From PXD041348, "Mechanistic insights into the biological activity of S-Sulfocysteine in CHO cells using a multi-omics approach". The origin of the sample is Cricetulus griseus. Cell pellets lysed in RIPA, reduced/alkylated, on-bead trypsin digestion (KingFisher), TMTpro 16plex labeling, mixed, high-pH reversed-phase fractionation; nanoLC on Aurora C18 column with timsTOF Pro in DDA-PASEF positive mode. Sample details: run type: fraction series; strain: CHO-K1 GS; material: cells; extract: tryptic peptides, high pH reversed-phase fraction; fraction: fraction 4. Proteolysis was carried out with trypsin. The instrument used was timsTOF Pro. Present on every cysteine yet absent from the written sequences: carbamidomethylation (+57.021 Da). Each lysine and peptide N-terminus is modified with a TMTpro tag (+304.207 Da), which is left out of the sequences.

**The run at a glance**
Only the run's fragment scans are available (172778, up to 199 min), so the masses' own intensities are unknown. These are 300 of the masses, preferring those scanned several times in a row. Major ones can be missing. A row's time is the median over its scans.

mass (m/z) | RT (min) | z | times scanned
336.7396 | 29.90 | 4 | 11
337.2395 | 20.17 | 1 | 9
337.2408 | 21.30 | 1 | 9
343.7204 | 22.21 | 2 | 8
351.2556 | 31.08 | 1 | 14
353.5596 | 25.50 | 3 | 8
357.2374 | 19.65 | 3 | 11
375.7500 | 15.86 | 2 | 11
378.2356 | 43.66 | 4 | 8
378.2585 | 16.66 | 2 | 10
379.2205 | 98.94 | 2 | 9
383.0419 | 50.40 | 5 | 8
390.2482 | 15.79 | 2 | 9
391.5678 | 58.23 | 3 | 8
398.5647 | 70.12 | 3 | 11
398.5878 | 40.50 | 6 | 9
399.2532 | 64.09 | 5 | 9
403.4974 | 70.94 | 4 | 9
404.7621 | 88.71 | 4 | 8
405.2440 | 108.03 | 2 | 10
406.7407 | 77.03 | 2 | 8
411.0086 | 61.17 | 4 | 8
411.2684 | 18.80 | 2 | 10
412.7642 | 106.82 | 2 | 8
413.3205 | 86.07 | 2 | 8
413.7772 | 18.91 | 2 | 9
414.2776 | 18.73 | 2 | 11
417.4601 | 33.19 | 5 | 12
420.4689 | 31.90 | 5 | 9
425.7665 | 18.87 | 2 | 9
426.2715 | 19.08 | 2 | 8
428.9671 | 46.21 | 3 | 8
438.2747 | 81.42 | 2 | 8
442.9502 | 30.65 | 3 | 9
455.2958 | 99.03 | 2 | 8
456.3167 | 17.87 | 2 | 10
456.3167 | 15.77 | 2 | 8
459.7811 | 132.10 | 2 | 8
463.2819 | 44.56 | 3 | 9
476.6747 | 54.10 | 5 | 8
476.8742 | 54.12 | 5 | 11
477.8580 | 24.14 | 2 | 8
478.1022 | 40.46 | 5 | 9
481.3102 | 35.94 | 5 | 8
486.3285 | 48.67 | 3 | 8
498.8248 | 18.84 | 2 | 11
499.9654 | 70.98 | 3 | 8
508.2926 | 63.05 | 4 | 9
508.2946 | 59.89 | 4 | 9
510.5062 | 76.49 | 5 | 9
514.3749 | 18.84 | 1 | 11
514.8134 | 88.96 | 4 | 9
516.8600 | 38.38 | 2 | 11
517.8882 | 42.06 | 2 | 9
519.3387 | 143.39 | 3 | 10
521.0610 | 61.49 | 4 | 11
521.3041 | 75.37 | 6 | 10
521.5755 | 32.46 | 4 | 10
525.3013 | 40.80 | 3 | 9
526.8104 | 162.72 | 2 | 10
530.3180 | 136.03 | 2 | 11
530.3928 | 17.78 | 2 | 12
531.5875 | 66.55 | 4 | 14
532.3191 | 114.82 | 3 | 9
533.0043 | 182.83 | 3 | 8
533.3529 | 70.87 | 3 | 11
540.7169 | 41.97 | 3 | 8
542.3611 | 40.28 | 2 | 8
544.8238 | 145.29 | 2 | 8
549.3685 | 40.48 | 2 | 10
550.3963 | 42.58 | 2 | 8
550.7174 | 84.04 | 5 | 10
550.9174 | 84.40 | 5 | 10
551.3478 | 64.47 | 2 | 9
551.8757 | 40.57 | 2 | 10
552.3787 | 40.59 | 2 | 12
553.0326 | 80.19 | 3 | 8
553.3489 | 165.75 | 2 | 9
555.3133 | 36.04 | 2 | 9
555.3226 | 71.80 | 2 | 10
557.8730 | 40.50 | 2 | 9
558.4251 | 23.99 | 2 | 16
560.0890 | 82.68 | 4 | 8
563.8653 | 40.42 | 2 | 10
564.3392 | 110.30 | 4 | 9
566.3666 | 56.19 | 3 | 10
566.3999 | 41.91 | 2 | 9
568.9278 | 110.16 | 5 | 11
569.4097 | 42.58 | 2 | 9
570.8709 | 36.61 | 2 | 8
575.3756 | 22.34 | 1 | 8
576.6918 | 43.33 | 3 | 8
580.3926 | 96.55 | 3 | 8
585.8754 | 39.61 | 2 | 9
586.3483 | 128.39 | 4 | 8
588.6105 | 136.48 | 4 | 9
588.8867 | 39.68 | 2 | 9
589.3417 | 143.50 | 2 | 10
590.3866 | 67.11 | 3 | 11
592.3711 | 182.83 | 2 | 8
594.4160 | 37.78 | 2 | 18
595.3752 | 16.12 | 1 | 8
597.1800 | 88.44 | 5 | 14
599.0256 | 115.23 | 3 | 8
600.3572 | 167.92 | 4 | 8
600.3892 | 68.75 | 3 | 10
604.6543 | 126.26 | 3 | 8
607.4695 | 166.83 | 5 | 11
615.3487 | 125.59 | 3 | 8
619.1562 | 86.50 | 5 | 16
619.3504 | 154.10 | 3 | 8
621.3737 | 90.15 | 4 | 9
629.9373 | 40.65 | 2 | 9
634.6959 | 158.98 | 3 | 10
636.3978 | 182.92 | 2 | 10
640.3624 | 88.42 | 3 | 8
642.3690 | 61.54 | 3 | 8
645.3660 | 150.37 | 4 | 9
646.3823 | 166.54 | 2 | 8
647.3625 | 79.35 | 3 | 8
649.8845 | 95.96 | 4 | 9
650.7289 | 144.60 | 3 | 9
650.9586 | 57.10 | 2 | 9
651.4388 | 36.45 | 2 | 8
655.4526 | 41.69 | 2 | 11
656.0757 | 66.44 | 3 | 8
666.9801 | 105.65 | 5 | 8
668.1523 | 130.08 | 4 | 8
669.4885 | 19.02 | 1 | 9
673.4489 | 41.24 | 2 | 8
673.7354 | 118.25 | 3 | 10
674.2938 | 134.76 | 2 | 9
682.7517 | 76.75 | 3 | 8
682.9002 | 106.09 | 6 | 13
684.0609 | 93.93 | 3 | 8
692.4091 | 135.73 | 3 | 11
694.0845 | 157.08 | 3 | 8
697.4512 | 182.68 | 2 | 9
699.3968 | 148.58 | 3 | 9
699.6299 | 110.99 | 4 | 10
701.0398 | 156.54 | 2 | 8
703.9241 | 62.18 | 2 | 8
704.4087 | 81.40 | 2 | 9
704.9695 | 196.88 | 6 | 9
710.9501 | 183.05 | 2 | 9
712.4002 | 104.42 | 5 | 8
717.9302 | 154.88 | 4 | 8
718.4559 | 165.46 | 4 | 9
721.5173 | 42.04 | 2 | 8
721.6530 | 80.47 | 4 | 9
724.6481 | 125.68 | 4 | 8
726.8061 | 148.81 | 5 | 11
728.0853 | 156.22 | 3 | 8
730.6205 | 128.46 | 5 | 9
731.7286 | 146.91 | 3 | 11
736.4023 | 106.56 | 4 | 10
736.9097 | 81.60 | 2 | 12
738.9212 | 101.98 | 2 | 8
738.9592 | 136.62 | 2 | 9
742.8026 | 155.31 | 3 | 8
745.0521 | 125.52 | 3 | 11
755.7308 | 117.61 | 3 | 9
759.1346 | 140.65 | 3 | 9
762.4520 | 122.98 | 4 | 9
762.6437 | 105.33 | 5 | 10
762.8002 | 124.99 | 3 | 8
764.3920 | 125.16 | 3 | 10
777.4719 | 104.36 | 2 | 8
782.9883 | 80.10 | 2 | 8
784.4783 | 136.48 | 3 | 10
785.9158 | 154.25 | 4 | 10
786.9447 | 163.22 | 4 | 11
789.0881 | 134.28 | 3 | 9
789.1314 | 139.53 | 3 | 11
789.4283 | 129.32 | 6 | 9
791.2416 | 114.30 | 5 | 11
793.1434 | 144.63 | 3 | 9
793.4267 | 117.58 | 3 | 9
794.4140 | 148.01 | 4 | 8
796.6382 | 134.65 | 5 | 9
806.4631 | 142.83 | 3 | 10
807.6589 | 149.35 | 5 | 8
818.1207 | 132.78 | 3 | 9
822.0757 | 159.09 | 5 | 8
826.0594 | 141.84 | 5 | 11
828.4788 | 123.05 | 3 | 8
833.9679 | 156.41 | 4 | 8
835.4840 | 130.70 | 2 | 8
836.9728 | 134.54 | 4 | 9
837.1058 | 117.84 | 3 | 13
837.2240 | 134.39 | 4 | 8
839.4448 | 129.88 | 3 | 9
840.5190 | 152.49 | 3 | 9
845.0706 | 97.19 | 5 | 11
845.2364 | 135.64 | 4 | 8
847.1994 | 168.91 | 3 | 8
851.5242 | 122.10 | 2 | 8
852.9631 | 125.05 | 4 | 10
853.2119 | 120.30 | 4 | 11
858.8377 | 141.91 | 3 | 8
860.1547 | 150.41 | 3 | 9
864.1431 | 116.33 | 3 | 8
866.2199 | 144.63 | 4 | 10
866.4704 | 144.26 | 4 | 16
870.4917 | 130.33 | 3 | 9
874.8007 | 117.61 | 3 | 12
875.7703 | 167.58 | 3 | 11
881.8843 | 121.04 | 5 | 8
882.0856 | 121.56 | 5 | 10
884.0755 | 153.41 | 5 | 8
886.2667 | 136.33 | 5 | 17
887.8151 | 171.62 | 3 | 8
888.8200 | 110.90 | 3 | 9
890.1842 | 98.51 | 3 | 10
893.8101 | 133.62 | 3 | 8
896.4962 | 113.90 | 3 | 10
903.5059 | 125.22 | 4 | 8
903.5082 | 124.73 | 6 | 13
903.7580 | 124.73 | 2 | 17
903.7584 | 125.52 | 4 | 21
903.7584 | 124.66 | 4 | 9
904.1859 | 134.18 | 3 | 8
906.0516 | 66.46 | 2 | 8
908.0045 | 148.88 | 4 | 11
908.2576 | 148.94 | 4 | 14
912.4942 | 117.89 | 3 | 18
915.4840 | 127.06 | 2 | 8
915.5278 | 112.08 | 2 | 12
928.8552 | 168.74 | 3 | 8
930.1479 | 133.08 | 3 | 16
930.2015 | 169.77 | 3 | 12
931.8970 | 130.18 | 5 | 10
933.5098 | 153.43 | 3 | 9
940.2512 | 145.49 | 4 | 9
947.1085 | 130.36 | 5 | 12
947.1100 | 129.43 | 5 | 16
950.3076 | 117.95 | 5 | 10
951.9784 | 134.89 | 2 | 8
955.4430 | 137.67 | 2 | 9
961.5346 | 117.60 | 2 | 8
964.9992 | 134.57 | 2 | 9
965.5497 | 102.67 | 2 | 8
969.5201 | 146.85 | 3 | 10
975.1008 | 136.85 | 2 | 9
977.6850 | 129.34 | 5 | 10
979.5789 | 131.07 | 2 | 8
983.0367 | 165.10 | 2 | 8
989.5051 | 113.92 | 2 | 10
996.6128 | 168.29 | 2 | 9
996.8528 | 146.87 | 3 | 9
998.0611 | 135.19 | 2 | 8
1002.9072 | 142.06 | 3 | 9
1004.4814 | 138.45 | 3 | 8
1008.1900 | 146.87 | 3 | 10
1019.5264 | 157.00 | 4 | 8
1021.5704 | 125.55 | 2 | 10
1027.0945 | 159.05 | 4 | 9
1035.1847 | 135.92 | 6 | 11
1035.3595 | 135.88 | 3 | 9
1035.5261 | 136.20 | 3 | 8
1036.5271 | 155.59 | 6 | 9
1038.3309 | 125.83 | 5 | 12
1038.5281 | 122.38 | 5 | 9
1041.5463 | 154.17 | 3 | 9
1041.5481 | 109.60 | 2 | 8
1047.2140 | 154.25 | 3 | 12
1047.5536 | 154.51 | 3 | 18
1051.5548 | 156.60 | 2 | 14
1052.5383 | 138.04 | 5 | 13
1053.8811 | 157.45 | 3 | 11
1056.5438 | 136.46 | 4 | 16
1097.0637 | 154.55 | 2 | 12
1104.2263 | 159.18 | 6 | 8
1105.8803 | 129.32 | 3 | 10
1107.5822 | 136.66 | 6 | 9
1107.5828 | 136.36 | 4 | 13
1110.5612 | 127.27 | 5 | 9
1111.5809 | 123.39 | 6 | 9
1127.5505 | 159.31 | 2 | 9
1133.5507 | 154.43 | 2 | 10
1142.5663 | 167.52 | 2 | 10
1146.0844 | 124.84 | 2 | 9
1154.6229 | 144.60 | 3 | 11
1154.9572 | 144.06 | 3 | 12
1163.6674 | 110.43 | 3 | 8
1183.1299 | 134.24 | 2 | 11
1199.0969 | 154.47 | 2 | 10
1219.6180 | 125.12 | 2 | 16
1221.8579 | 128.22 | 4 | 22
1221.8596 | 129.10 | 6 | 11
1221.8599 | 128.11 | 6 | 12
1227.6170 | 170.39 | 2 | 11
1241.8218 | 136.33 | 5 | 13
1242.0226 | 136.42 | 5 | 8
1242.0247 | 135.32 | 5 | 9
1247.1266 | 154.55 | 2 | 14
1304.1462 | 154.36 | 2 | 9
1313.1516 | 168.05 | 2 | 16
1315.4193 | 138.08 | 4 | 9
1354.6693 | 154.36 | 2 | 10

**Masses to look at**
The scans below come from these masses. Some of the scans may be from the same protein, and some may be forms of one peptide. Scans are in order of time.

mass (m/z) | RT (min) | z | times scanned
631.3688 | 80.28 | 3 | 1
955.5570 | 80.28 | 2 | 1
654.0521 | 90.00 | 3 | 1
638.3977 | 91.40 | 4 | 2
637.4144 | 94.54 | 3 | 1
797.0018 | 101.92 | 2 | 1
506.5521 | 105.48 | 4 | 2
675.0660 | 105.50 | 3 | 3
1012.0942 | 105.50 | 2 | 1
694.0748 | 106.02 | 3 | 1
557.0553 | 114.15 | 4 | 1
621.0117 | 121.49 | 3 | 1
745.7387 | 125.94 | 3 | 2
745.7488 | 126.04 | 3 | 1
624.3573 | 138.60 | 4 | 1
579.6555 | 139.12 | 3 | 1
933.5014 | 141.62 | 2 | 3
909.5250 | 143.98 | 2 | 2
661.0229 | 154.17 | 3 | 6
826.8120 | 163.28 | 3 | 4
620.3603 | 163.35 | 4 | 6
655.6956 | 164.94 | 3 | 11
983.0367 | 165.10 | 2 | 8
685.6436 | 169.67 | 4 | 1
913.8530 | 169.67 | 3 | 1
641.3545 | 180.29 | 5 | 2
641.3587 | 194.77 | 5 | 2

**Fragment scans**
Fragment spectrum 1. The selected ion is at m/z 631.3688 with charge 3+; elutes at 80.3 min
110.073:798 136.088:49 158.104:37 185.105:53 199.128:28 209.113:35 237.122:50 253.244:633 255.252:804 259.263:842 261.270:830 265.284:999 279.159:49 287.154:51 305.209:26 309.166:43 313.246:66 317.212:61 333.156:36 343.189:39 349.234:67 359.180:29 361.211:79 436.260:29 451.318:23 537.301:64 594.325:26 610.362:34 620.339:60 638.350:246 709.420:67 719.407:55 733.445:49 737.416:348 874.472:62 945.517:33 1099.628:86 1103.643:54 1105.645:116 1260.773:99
Best match: MTTVHAITAT[-18.0106]QK - 75%; or MTTVHAIT[-18.0106]ATQK - 10%
Too few site-determining ions to place the modification firmly.
Fragment annotation (first sequence): 110.073 [imm H], 737.416 [b4+], 638.350 [b3+], 709.420 [a4+], 537.301 [b2+], 874.472 [b5+], 620.339 [b3-H2O+], 719.407 [b4-H2O+], 733.445 [y4+], 610.362 [a3+], 945.517 [b6+], 436.260 [b1+], 451.318 [y1+]

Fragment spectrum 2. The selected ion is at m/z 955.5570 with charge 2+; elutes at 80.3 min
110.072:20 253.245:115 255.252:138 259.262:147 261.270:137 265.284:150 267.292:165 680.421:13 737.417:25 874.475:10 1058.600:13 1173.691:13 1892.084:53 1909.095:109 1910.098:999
Best match: MTTVHAITATQK - 90%
Fragment annotation: 1910.098 [prec+], 737.417 [b4+], 110.072 [imm H], 680.421 [y3+], 1058.600 [b7+], 1173.691 [y8+], 874.475 [b5+]

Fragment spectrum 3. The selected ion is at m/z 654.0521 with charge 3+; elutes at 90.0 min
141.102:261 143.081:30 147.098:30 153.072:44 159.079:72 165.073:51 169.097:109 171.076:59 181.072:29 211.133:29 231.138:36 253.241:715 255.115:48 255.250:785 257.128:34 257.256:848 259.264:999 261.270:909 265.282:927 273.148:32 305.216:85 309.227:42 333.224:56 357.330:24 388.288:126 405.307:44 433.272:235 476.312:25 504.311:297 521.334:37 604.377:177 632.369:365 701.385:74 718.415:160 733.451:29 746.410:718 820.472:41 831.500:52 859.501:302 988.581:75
Best match: GAAQNIIPAST[-18.0106]GAAK - 70%; or GAAQNIIPAS[-18.0106]TGAAK - 15%
Too few site-determining ions to place the modification firmly.
Fragment annotation (first sequence): 746.410 [b5+], 632.369 [b4+], 859.501 [b6+], 504.311 [b3+], 433.272 [b2+], 604.377 [a4+], 718.415 [a5+], 305.216 [tag ion], 988.581 [y8+], 831.500 [a6+], 733.451 [y5+], 476.312 [a3+]

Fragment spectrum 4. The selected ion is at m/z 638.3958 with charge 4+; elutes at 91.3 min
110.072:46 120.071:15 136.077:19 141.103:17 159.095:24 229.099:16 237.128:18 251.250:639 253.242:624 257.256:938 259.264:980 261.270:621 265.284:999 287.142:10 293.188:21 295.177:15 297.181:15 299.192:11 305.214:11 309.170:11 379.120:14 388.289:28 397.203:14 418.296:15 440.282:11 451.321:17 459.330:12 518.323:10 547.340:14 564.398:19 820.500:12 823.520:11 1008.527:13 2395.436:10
Best match: LEKPAKYEDIK - 90%
Fragment annotation: 564.398 [y2+], 136.077 [imm Y], 451.321 [y1+], 418.296 [b1+], 547.340 [b2+], 305.214 [tag ion]

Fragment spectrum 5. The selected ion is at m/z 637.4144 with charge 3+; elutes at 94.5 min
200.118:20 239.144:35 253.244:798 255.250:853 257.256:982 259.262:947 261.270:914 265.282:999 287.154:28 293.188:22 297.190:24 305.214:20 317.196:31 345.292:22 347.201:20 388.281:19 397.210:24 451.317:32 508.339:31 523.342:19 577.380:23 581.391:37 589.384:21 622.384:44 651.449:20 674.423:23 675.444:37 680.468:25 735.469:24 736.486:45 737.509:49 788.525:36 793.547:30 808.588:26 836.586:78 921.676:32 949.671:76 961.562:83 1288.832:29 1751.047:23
Best match: KVIPELNGK - 90%
Fragment annotation: 961.562 [y6+], 836.586 [b2+], 949.671 [b3+], 737.509 [b1+], 622.384 [y3+], 451.317 [y1+], 921.676 [a3+], 508.339 [y2+], 1288.832 [b6+], 808.588 [a2+], 735.469 [y4+], 305.214 [tag ion]

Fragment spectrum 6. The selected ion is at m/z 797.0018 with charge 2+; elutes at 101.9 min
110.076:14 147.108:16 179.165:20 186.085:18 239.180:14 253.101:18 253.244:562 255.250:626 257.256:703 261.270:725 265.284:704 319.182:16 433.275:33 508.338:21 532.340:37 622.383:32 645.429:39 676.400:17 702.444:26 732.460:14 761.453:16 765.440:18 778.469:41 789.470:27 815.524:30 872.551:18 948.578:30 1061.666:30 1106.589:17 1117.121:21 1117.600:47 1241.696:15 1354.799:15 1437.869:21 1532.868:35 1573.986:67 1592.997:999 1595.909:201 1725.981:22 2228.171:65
Best match: QVLGLGVNGK - 90%
Fragment annotation: 1592.997 [prec+], 778.469 [y5+], 645.429 [b3+], 532.340 [b2+], 433.275 [b1+], 622.383 [y3+], 815.524 [b5+], 1061.666 [y8+], 948.578 [y7+], 702.444 [b4+], 508.338 [y2+], 872.551 [b6+], 761.453 [y5-NH3+]

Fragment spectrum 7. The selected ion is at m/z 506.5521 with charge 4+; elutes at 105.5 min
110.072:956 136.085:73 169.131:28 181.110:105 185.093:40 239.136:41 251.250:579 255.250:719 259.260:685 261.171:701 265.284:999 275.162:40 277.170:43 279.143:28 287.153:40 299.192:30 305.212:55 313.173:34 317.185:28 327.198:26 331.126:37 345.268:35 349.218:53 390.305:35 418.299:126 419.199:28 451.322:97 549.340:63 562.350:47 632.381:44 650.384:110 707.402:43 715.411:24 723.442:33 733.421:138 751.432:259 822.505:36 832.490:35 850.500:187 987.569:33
Best match: LMTTVHAITATQK - 99%
Fragment annotation: 110.072 [imm H], 751.432 [b4+], 850.500 [b5+], 733.421 [b4-H2O+], 418.299 [b1+], 650.384 [b3+], 451.322 [y1+], 549.340 [b2+], 305.212 [tag ion], 562.350 [y2-NH3+], 632.381 [b3-H2O+], 822.505 [a5+], 390.305 [a1+], 832.490 [b5-H2O+], 723.442 [a4+], 987.569 [b6+]

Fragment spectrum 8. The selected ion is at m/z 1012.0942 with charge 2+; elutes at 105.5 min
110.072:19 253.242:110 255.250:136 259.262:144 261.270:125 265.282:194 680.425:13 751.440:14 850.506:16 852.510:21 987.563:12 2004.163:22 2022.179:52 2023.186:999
The same neutral mass as scan 7, in a different charge state and at about the same time. Recurring here: that scan's b4+, b5+ and b6+.
Best match: LMTTVHAITATQK - 90%
Fragment annotation: 2023.186 [prec+], 852.510 [y5+], 110.072 [imm H], 850.506 [b5+], 751.440 [b4+], 680.425 [y3+], 987.563 [b6+]

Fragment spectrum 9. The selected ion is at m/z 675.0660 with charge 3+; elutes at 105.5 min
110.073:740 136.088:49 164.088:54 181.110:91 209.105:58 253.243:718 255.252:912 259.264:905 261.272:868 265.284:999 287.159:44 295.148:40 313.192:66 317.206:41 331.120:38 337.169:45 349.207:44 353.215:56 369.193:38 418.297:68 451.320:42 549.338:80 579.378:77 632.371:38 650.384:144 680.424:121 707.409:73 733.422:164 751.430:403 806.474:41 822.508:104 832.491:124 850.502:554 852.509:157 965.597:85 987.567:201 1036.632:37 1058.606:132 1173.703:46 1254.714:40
Same neutral mass as scan 8, at another charge and at about the same time. Shared peaks include scan 8's b4+, b5+, b6+, y3+ and y5+.
Best match: LMTTVHAITATQK - 99%
Fragment annotation: 110.073 [imm H], 850.502 [b5+], 751.430 [b4+], 987.567 [b6+], 733.422 [b4-H2O+], 852.509 [y5+], 650.384 [b3+], 1058.606 [b7+], 832.491 [b5-H2O+], 680.424 [y3+], 822.508 [a5+], 965.597 [y6+], 549.338 [b2+], 579.378 [y2+], 418.297 [b1+], 1173.703 [y8+], 451.320 [y1+], 1254.714 [b9-H2O+], 632.371 [b3-H2O+], 1036.632 [y7+]

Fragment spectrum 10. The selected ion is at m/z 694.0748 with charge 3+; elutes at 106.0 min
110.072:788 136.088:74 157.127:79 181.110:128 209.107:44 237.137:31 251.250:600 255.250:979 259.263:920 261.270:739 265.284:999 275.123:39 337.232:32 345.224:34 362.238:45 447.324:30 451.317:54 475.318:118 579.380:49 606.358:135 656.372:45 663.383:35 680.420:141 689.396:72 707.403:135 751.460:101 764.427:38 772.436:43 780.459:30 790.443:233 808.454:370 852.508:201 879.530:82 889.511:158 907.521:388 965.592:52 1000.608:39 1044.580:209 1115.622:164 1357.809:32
Against scan 7, this peptide measures about 57.02 Da heavier. Recurring here: that scan's y1+. Moved by the same mass: that scan's b1+ to 475.318 (b2+ here), b2+ to 606.358 (b3+ here), b3+ to 707.403 (b4+ here), b4+ to 808.454 (b5+ here), b5+ to 907.521 (b6+ here).
Best match: GLMTTVHAITATQK - 99%
Fragment annotation: 110.072 [imm H], 907.521 [b6+], 808.454 [b5+], 790.443 [b5-H2O+], 1044.580 [b7+], 852.508 [y5+], 1115.622 [b8+], 889.511 [b6-H2O+], 680.420 [y3+], 606.358 [b3+], 707.403 [b4+], 475.318 [b2+], 751.460 [y4+], 879.530 [a6+], 689.396 [b4-H2O+], 451.317 [y1+], 965.592 [y6+], 579.380 [y2+], 656.372 [b10-H2O++], 362.238 [b1+], 780.459 [a5+], 447.324 [a2+]

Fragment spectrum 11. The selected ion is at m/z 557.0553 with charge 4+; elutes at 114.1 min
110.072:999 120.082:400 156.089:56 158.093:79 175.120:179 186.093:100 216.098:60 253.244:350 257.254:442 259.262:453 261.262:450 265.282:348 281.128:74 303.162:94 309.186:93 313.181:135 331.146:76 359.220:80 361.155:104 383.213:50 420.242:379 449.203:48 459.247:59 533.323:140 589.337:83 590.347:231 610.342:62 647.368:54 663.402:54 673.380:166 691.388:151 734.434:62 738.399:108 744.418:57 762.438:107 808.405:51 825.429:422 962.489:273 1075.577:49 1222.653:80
Best match: DIGTAIQFLHSQNIAHR - 99%
Fragment annotation: 110.072 [imm H], 825.429 [y7+], 120.082 [imm F], 420.242 [b1+], 962.489 [y8+], 590.347 [b3+], 175.120 [y1+], 673.380 [b4-H2O+], 691.388 [b4+], 533.323 [b2+], 738.399 [y6+], 762.438 [b5+], 1222.653 [y10+], 158.093 [y1-NH3+], 734.434 [a5+], 610.342 [y5+], 216.098 [internal-SQ], 744.418 [b11++], 663.402 [a4+], 808.405 [y7-NH3+], 383.213 [y3+], 1075.577 [y9+]

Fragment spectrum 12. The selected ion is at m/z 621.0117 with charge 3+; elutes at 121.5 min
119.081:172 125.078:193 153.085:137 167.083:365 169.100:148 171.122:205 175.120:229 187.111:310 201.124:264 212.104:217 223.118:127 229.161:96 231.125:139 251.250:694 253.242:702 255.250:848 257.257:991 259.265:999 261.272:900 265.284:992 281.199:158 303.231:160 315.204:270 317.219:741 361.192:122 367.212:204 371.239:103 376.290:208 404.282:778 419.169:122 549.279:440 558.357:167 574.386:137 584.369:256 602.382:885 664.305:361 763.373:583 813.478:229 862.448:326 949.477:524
Best match: VPTPNVSVVDLTCR - 99%
Fragment annotation: 602.382 [b3+], 404.282 [b1+], 763.373 [y6+], 949.477 [y8+], 549.279 [y4+], 664.305 [y5+], 862.448 [y7+], 584.369 [b3-H2O+], 813.478 [b5+], 175.120 [y1+], 376.290 [a1+], 574.386 [a3+], 419.169 [y3-NH3+]

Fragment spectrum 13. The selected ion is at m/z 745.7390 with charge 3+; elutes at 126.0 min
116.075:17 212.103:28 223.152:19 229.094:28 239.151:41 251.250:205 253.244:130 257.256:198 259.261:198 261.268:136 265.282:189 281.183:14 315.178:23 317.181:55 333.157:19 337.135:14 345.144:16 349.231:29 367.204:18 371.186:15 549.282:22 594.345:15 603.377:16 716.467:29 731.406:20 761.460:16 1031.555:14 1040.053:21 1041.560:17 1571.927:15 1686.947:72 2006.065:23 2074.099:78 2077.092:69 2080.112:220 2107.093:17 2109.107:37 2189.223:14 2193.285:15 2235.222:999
Best match: AFRVPTPNVSVVDLTCR - 60%
Fragment annotation: 2235.222 [prec+], 1686.947 [b13+], 549.282 [y4+], 761.460 [b4-NH3+], 1571.927 [b12+], 594.345 [b8++]

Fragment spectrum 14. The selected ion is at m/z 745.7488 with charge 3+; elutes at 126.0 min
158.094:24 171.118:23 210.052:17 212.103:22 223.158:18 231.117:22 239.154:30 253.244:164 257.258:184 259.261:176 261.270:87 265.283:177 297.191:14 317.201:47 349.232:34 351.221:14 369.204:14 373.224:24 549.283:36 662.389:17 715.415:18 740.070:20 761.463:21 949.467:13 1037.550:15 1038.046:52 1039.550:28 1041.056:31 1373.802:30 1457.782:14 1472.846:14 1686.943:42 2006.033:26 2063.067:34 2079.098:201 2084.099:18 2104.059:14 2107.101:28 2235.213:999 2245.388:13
Best match: AFRVPTPNVSVVDLTCR - 90%
Fragment annotation: 2235.213 [prec+], 1686.943 [b13+], 549.283 [y4+], 1373.802 [b10+], 158.094 [y1-NH3+], 761.463 [b4-NH3+], 740.070 [prec-NH3+++], 662.389 [b3-NH3+], 1472.846 [b11+], 949.467 [y8+]

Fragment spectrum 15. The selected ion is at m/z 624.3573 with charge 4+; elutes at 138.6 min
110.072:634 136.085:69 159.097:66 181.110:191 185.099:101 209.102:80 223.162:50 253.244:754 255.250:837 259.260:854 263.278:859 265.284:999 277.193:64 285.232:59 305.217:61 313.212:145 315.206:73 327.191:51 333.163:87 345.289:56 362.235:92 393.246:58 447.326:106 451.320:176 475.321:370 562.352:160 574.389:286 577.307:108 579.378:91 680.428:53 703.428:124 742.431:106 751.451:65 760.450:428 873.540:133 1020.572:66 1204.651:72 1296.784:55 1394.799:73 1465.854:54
Relative to scan 10, the neutral mass is about 414.20 Da heavier. The peaks in common include that scan's b1+, b2+, y1+, y2+, y3+ and y4+. Moved by the same mass: scan 10's b3+ to 1020.572 (b7+ here).
Best match: GIVEGLM[+15.9949]TTVHAITATQK - 99%
Fragment annotation: 110.072 [imm H], 760.450 [b5+], 475.321 [b2+], 574.389 [b3+], 451.320 [y1+], 562.352 [y2-NH3+], 873.540 [b6+], 703.428 [b4+], 742.431 [b5-H2O+], 447.326 [a2+], 362.235 [b1+], 579.378 [y2+], 1394.799 [b11-CH4SO+], 1204.651 [b9-H2O+], 1020.572 [b7+], 751.451 [y4+], 305.217 [tag ion], 680.428 [y3+]

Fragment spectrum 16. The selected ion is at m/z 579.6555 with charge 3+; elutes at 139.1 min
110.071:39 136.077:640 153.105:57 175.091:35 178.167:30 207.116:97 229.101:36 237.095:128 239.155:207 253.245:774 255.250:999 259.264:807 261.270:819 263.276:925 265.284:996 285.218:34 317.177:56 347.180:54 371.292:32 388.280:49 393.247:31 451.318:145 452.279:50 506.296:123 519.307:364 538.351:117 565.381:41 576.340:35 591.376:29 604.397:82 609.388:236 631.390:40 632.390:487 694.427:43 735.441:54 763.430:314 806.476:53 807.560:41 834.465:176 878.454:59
Best match: VDLMAYMASK - 99%
Fragment annotation: 136.077 [imm Y], 632.390 [b3+], 519.307 [b2+], 763.430 [b4+], 609.388 [y3+], 834.465 [b5+], 451.318 [y1+], 538.351 [y2+], 604.397 [a3+], 806.476 [a5+], 591.376 [y3-H2O+]

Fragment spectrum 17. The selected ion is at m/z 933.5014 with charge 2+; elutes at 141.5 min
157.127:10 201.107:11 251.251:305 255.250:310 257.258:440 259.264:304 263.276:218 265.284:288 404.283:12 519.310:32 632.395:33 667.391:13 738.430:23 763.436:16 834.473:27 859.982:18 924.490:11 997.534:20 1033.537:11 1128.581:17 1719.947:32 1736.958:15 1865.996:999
Compared with scan 16, the neutral mass is about 129.04 Da heavier. The peaks in common include scan 16's b2+, b3+, b4+ and b5+. Shifted by that mass: that scan's y2+ to 667.391 (y3+ here), y3+ to 738.430 (y4+ here).
Best match: VDLMAYMASKE - 90%
Fragment annotation: 1865.996 [prec+], 632.395 [b3+], 519.310 [b2+], 834.473 [b5+], 738.430 [y4+], 997.534 [b6+], 859.982 [b10++], 1128.581 [b7+], 763.436 [b4+], 667.391 [y3+], 404.283 [b1+], 924.490 [prec-H2O++]

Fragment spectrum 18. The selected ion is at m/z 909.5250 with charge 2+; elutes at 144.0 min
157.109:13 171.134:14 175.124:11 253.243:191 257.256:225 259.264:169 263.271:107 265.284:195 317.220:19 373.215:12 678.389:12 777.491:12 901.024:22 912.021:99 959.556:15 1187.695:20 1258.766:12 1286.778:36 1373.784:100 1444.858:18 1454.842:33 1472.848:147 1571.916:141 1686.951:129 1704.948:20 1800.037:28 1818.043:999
Against scan 14, the neutral mass is about 417.19 Da lighter. Recurring here: that scan's b10+, b11+ and b13+.
Best match: AFRVPTPNVSVVDL - 80%
Fragment annotation: 1818.043 [prec+], 1472.848 [b11+], 1571.916 [b12+], 1686.951 [b13+], 1373.784 [b10+], 1286.778 [b9+], 1454.842 [b11-H2O+], 901.024 [prec-NH3++], 1187.695 [b8+], 1444.858 [a11+], 959.556 [b6-NH3+], 678.389 [b10-H2O++], 1258.766 [a9+]

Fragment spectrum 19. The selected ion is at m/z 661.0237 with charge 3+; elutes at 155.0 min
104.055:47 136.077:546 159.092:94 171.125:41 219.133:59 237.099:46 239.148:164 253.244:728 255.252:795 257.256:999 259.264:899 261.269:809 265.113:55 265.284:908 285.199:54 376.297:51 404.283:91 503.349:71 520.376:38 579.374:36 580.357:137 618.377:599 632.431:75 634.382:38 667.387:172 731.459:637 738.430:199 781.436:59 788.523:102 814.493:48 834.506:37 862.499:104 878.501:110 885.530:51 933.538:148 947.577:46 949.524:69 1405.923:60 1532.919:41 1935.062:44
Against scan 17, this peptide measures about 115.06 Da heavier. Shared peaks include that scan's b1+, y3+ and y4+.
Best match: VVDLMAYM[+15.9949]ASKE - 95%
Fragment annotation: 731.459 [b4+], 618.377 [b3+], 136.077 [imm Y], 738.430 [y4+], 667.387 [y3+], 933.538 [b6+], 580.357 [y2+], 862.499 [b5+], 404.283 [b1+], 503.349 [b2+], 104.055 [imm M], 834.506 [a5+]

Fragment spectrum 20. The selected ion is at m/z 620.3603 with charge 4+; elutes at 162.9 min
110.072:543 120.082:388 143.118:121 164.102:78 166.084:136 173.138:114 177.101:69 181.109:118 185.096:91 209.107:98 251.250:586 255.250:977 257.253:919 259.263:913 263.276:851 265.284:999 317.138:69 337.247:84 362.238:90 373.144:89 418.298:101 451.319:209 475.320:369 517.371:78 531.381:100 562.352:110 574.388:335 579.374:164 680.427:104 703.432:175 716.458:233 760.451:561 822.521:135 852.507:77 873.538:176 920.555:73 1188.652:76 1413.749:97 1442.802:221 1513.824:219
Compared with scan 15, this peptide measures about 15.99 Da lighter. The peaks in common include that scan's b2+, b3+, b4+, b5+, b6+, y1+, y2+ and y3+.
Best match: GIVEGLMTTVHAITATQK - 99%
Fragment annotation: 760.451 [b5+], 110.072 [imm H], 475.320 [b2+], 574.388 [b3+], 1442.802 [b11+], 1513.824 [b12+], 451.319 [y1+], 873.538 [b6+], 703.432 [b4+], 579.374 [y2+], 562.352 [y2-NH3+], 680.427 [y3+], 362.238 [b1+], 852.507 [y5+], 1188.652 [b9-H2O+]

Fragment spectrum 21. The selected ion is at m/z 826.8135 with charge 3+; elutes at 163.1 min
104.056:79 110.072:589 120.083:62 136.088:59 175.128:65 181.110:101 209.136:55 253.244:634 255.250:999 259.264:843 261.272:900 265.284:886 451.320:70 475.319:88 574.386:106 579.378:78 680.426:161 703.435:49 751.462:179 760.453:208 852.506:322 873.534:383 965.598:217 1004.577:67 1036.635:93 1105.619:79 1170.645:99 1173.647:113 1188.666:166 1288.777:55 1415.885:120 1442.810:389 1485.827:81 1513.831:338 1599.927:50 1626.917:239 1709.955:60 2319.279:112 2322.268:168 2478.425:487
The same neutral mass as scan 20, in a different charge state and at about the same time. Recurring here: scan 20's b5+, b6+, b11+, b12+, y1+, y2+, y3+ and y5+.
Best match: GIVEGLMTTVHAITATQK - 99%
Fragment annotation: 110.072 [imm H], 2478.425 [prec+], 1442.810 [b11+], 873.534 [b6+], 1513.831 [b12+], 852.506 [y5+], 1626.917 [b13+], 965.598 [y6+], 760.453 [b5+], 751.462 [y4+], 1188.666 [b9-H2O+], 680.426 [y3+], 574.386 [b3+], 1036.635 [y7+], 475.319 [b2+], 1105.619 [b8+], 579.378 [y2+], 451.320 [y1+], 1004.577 [b7+], 1709.955 [b14-H2O+], 703.435 [b4+]

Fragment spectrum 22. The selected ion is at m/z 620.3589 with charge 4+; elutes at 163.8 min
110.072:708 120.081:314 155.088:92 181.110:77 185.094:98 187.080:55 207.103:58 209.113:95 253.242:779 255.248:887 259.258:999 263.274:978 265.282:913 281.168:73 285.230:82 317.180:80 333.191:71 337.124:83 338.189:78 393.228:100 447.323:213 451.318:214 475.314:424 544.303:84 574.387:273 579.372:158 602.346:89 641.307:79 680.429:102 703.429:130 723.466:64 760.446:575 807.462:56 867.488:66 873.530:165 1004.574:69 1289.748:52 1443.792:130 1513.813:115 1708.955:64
The same precursor as scan 20. Shared peaks include scan 20's b3+, b4+, b5+, b6+, b12+, y1+, y2+ and y3+.
Best match: GIVEGLMTTVHAITATQK - 99%
Fragment annotation: 110.072 [imm H], 760.446 [b5+], 475.314 [b2+], 574.387 [b3+], 451.318 [y1+], 447.323 [a2+], 873.530 [b6+], 579.372 [y2+], 703.429 [b4+], 1513.813 [b12+], 680.429 [y3+], 1004.574 [b7+]

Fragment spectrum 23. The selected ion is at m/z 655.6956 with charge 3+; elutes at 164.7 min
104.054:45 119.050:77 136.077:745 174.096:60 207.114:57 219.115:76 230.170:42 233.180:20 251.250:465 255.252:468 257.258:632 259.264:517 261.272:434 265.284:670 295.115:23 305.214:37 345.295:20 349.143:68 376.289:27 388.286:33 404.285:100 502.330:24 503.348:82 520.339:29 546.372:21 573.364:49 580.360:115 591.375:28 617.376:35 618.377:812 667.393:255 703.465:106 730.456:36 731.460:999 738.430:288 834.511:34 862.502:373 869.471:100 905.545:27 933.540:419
Compared with scan 19, the neutral mass is about 15.98 Da lighter. Shared peaks include that scan's b2+, b3+, b4+, b5+, b6+, y2+, y3+ and y4+.
Best match: VVDLMAYMASKE - 99%
Fragment annotation: 731.460 [b4+], 618.377 [b3+], 136.077 [imm Y], 933.540 [b6+], 862.502 [b5+], 738.430 [y4+], 667.393 [y3+], 580.360 [y2+], 703.465 [a4+], 869.471 [y5+], 404.285 [b1+], 503.348 [b2+], 573.364 [internal-ASK-H2O], 104.054 [imm M], 305.214 [tag ion], 834.511 [a5+], 520.339 [internal-SK], 591.375 [internal-ASK], 376.289 [a1+], 905.545 [a6+], 502.330 [internal-SK-H2O]

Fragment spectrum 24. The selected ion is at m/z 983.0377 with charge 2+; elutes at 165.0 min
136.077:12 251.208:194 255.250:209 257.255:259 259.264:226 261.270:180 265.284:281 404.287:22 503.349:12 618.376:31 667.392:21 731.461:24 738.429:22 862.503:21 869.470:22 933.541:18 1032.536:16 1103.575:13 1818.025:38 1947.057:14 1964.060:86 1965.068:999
The same neutral mass as scan 23, at another charge and at about the same time. Shared peaks include scan 23's b2+, b3+, b4+, b5+, b6+, y3+, y4+ and y5+.
Best match: VVDLMAYMASKE - 90%
Fragment annotation: 1965.068 [prec+], 1818.025 [b11+], 618.376 [b3+], 731.461 [b4+], 738.429 [y4+], 404.287 [b1+], 869.470 [y5+], 862.503 [b5+], 667.392 [y3+], 933.541 [b6+], 1032.536 [y6+], 1103.575 [y7+], 503.349 [b2+], 136.077 [imm Y]

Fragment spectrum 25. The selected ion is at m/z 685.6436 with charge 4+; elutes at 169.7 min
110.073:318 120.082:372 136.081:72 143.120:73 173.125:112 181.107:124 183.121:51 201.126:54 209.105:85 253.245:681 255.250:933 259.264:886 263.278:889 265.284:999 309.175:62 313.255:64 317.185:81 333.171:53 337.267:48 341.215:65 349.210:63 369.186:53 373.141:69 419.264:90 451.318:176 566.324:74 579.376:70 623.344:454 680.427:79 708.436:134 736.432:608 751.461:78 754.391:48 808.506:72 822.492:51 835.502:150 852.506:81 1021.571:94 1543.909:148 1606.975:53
Against scan 21, the neutral mass is about 261.13 Da heavier. Recurring here: scan 21's y1+, y2+, y3+, y4+ and y5+. Moved by the same mass: that scan's b2+ to 736.432 (b4+ here), b3+ to 835.502 (b5+ here), b5+ to 1021.571 (b7+ here).
Best match: NFGIVEGLMTTVHAITATQK - 99%
Fragment annotation: 736.432 [b4+], 623.344 [b3+], 120.082 [imm F], 110.073 [imm H], 451.318 [y1+], 835.502 [b5+], 708.436 [a4+], 1021.571 [b7+], 419.264 [b1+], 852.506 [y5+], 680.427 [y3+], 751.461 [y4+], 566.324 [b2+], 579.376 [y2+]

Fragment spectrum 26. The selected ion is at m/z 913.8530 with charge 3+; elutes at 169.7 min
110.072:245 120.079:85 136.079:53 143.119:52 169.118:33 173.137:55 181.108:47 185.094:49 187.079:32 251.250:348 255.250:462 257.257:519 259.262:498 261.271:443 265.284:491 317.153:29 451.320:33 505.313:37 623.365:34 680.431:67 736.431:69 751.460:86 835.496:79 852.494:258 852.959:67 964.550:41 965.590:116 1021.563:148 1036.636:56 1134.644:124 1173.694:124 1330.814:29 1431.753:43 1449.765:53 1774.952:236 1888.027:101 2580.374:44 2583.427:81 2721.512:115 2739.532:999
Same neutral mass as scan 25, at another charge and at about the same time. The peaks in common include scan 25's b4+, b5+, b7+, y1+, y3+, y4+ and y5+.
Best match: NFGIVEGLMTTVHAITATQK - 99%
Fragment annotation: 2739.532 [prec+], 852.494 [y5+], 110.072 [imm H], 1774.952 [b14+], 1021.563 [b7+], 1134.644 [b8+], 1173.694 [y8+], 965.590 [y6+], 1888.027 [b15+], 751.460 [y4+], 120.079 [imm F], 835.496 [b5+], 736.431 [b4+], 680.431 [y3+], 1036.636 [y7+], 1449.765 [b11-H2O+], 964.550 [b6+], 451.320 [y1+]

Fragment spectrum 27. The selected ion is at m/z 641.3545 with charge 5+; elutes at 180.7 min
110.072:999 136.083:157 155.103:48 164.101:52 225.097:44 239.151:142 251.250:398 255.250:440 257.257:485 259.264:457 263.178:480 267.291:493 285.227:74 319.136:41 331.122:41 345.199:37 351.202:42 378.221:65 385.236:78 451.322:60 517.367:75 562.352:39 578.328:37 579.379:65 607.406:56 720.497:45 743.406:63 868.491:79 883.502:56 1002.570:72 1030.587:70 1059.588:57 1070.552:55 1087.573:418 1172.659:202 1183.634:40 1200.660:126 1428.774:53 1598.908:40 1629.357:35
Best match: no reliable match

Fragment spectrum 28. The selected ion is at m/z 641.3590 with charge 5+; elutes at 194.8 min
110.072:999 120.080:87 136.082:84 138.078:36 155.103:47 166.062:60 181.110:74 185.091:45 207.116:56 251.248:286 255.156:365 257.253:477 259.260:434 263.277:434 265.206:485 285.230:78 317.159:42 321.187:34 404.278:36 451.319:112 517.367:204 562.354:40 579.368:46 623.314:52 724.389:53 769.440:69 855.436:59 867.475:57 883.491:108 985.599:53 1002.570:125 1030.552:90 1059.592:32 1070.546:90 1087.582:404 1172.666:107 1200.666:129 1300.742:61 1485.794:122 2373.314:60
Best match: unknown

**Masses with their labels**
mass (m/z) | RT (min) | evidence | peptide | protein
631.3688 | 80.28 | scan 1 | MTTVHAITAT[-18.0106]QK (site uncertain) | GAPDH
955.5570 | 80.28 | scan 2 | MTTVHAITATQK | GAPDH
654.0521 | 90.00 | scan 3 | GAAQNIIPAST[-18.0106]GAAK (site uncertain) | GAPDH
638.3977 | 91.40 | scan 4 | LEKPAKYEDIK | GAPDH
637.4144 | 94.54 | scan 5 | KVIPELNGK | GAPDH
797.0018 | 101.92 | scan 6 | QVLGLGVNGK | Mapkapk3
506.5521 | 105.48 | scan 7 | LMTTVHAITATQK | GAPDH
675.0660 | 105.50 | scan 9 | LMTTVHAITATQK | GAPDH
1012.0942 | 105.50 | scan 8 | LMTTVHAITATQK | GAPDH
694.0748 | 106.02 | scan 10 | GLMTTVHAITATQK | GAPDH
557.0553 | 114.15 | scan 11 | DIGTAIQFLHSQNIAHR | Mapkapk3
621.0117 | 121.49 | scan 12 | VPTPNVSVVDLTCR | GAPDH
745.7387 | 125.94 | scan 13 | AFRVPTPNVSVVDLTCR (uncertain) | GAPDH, if the peptide is right
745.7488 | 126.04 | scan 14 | AFRVPTPNVSVVDLTCR | GAPDH
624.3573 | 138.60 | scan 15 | GIVEGLM[+15.9949]TTVHAITATQK | GAPDH
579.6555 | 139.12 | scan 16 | VDLMAYMASK | GAPDH
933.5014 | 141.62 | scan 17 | VDLMAYMASKE | GAPDH
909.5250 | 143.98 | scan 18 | AFRVPTPNVSVVDL (uncertain) | GAPDH, if the peptide is right
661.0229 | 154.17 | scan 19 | VVDLMAYM[+15.9949]ASKE | GAPDH
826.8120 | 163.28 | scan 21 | GIVEGLMTTVHAITATQK | GAPDH
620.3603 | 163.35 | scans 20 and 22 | GIVEGLMTTVHAITATQK | GAPDH
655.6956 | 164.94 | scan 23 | VVDLMAYMASKE | GAPDH
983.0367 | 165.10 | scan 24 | VVDLMAYMASKE | GAPDH
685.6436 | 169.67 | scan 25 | NFGIVEGLMTTVHAITATQK | GAPDH
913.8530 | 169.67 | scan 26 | NFGIVEGLMTTVHAITATQK | GAPDH
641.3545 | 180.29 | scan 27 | unknown | -
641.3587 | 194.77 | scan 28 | unknown | -

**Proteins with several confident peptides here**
- Scans 1, 2, 3, 4, 5, 7, 8, 9, 10, 12, 14, 15, 16, 17, 19, 20, 21, 22, 23, 24, 25 and 26: 13 peptides of Glyceraldehyde-3-phosphate dehydrogenase (GAPDH, P17244). These scans cover residues 165-184, 199-213, 217-225, 230-257 and 322-333 of its 333 residues. Scans 13 and 18 may belong here too.
- Scans 6 and 11: 2 peptides of non-specific serine/threonine protein kinase (Mapkapk3, A0A8C2M9B6). These scans cover residues 50-59 and 151-167 of its 384 residues.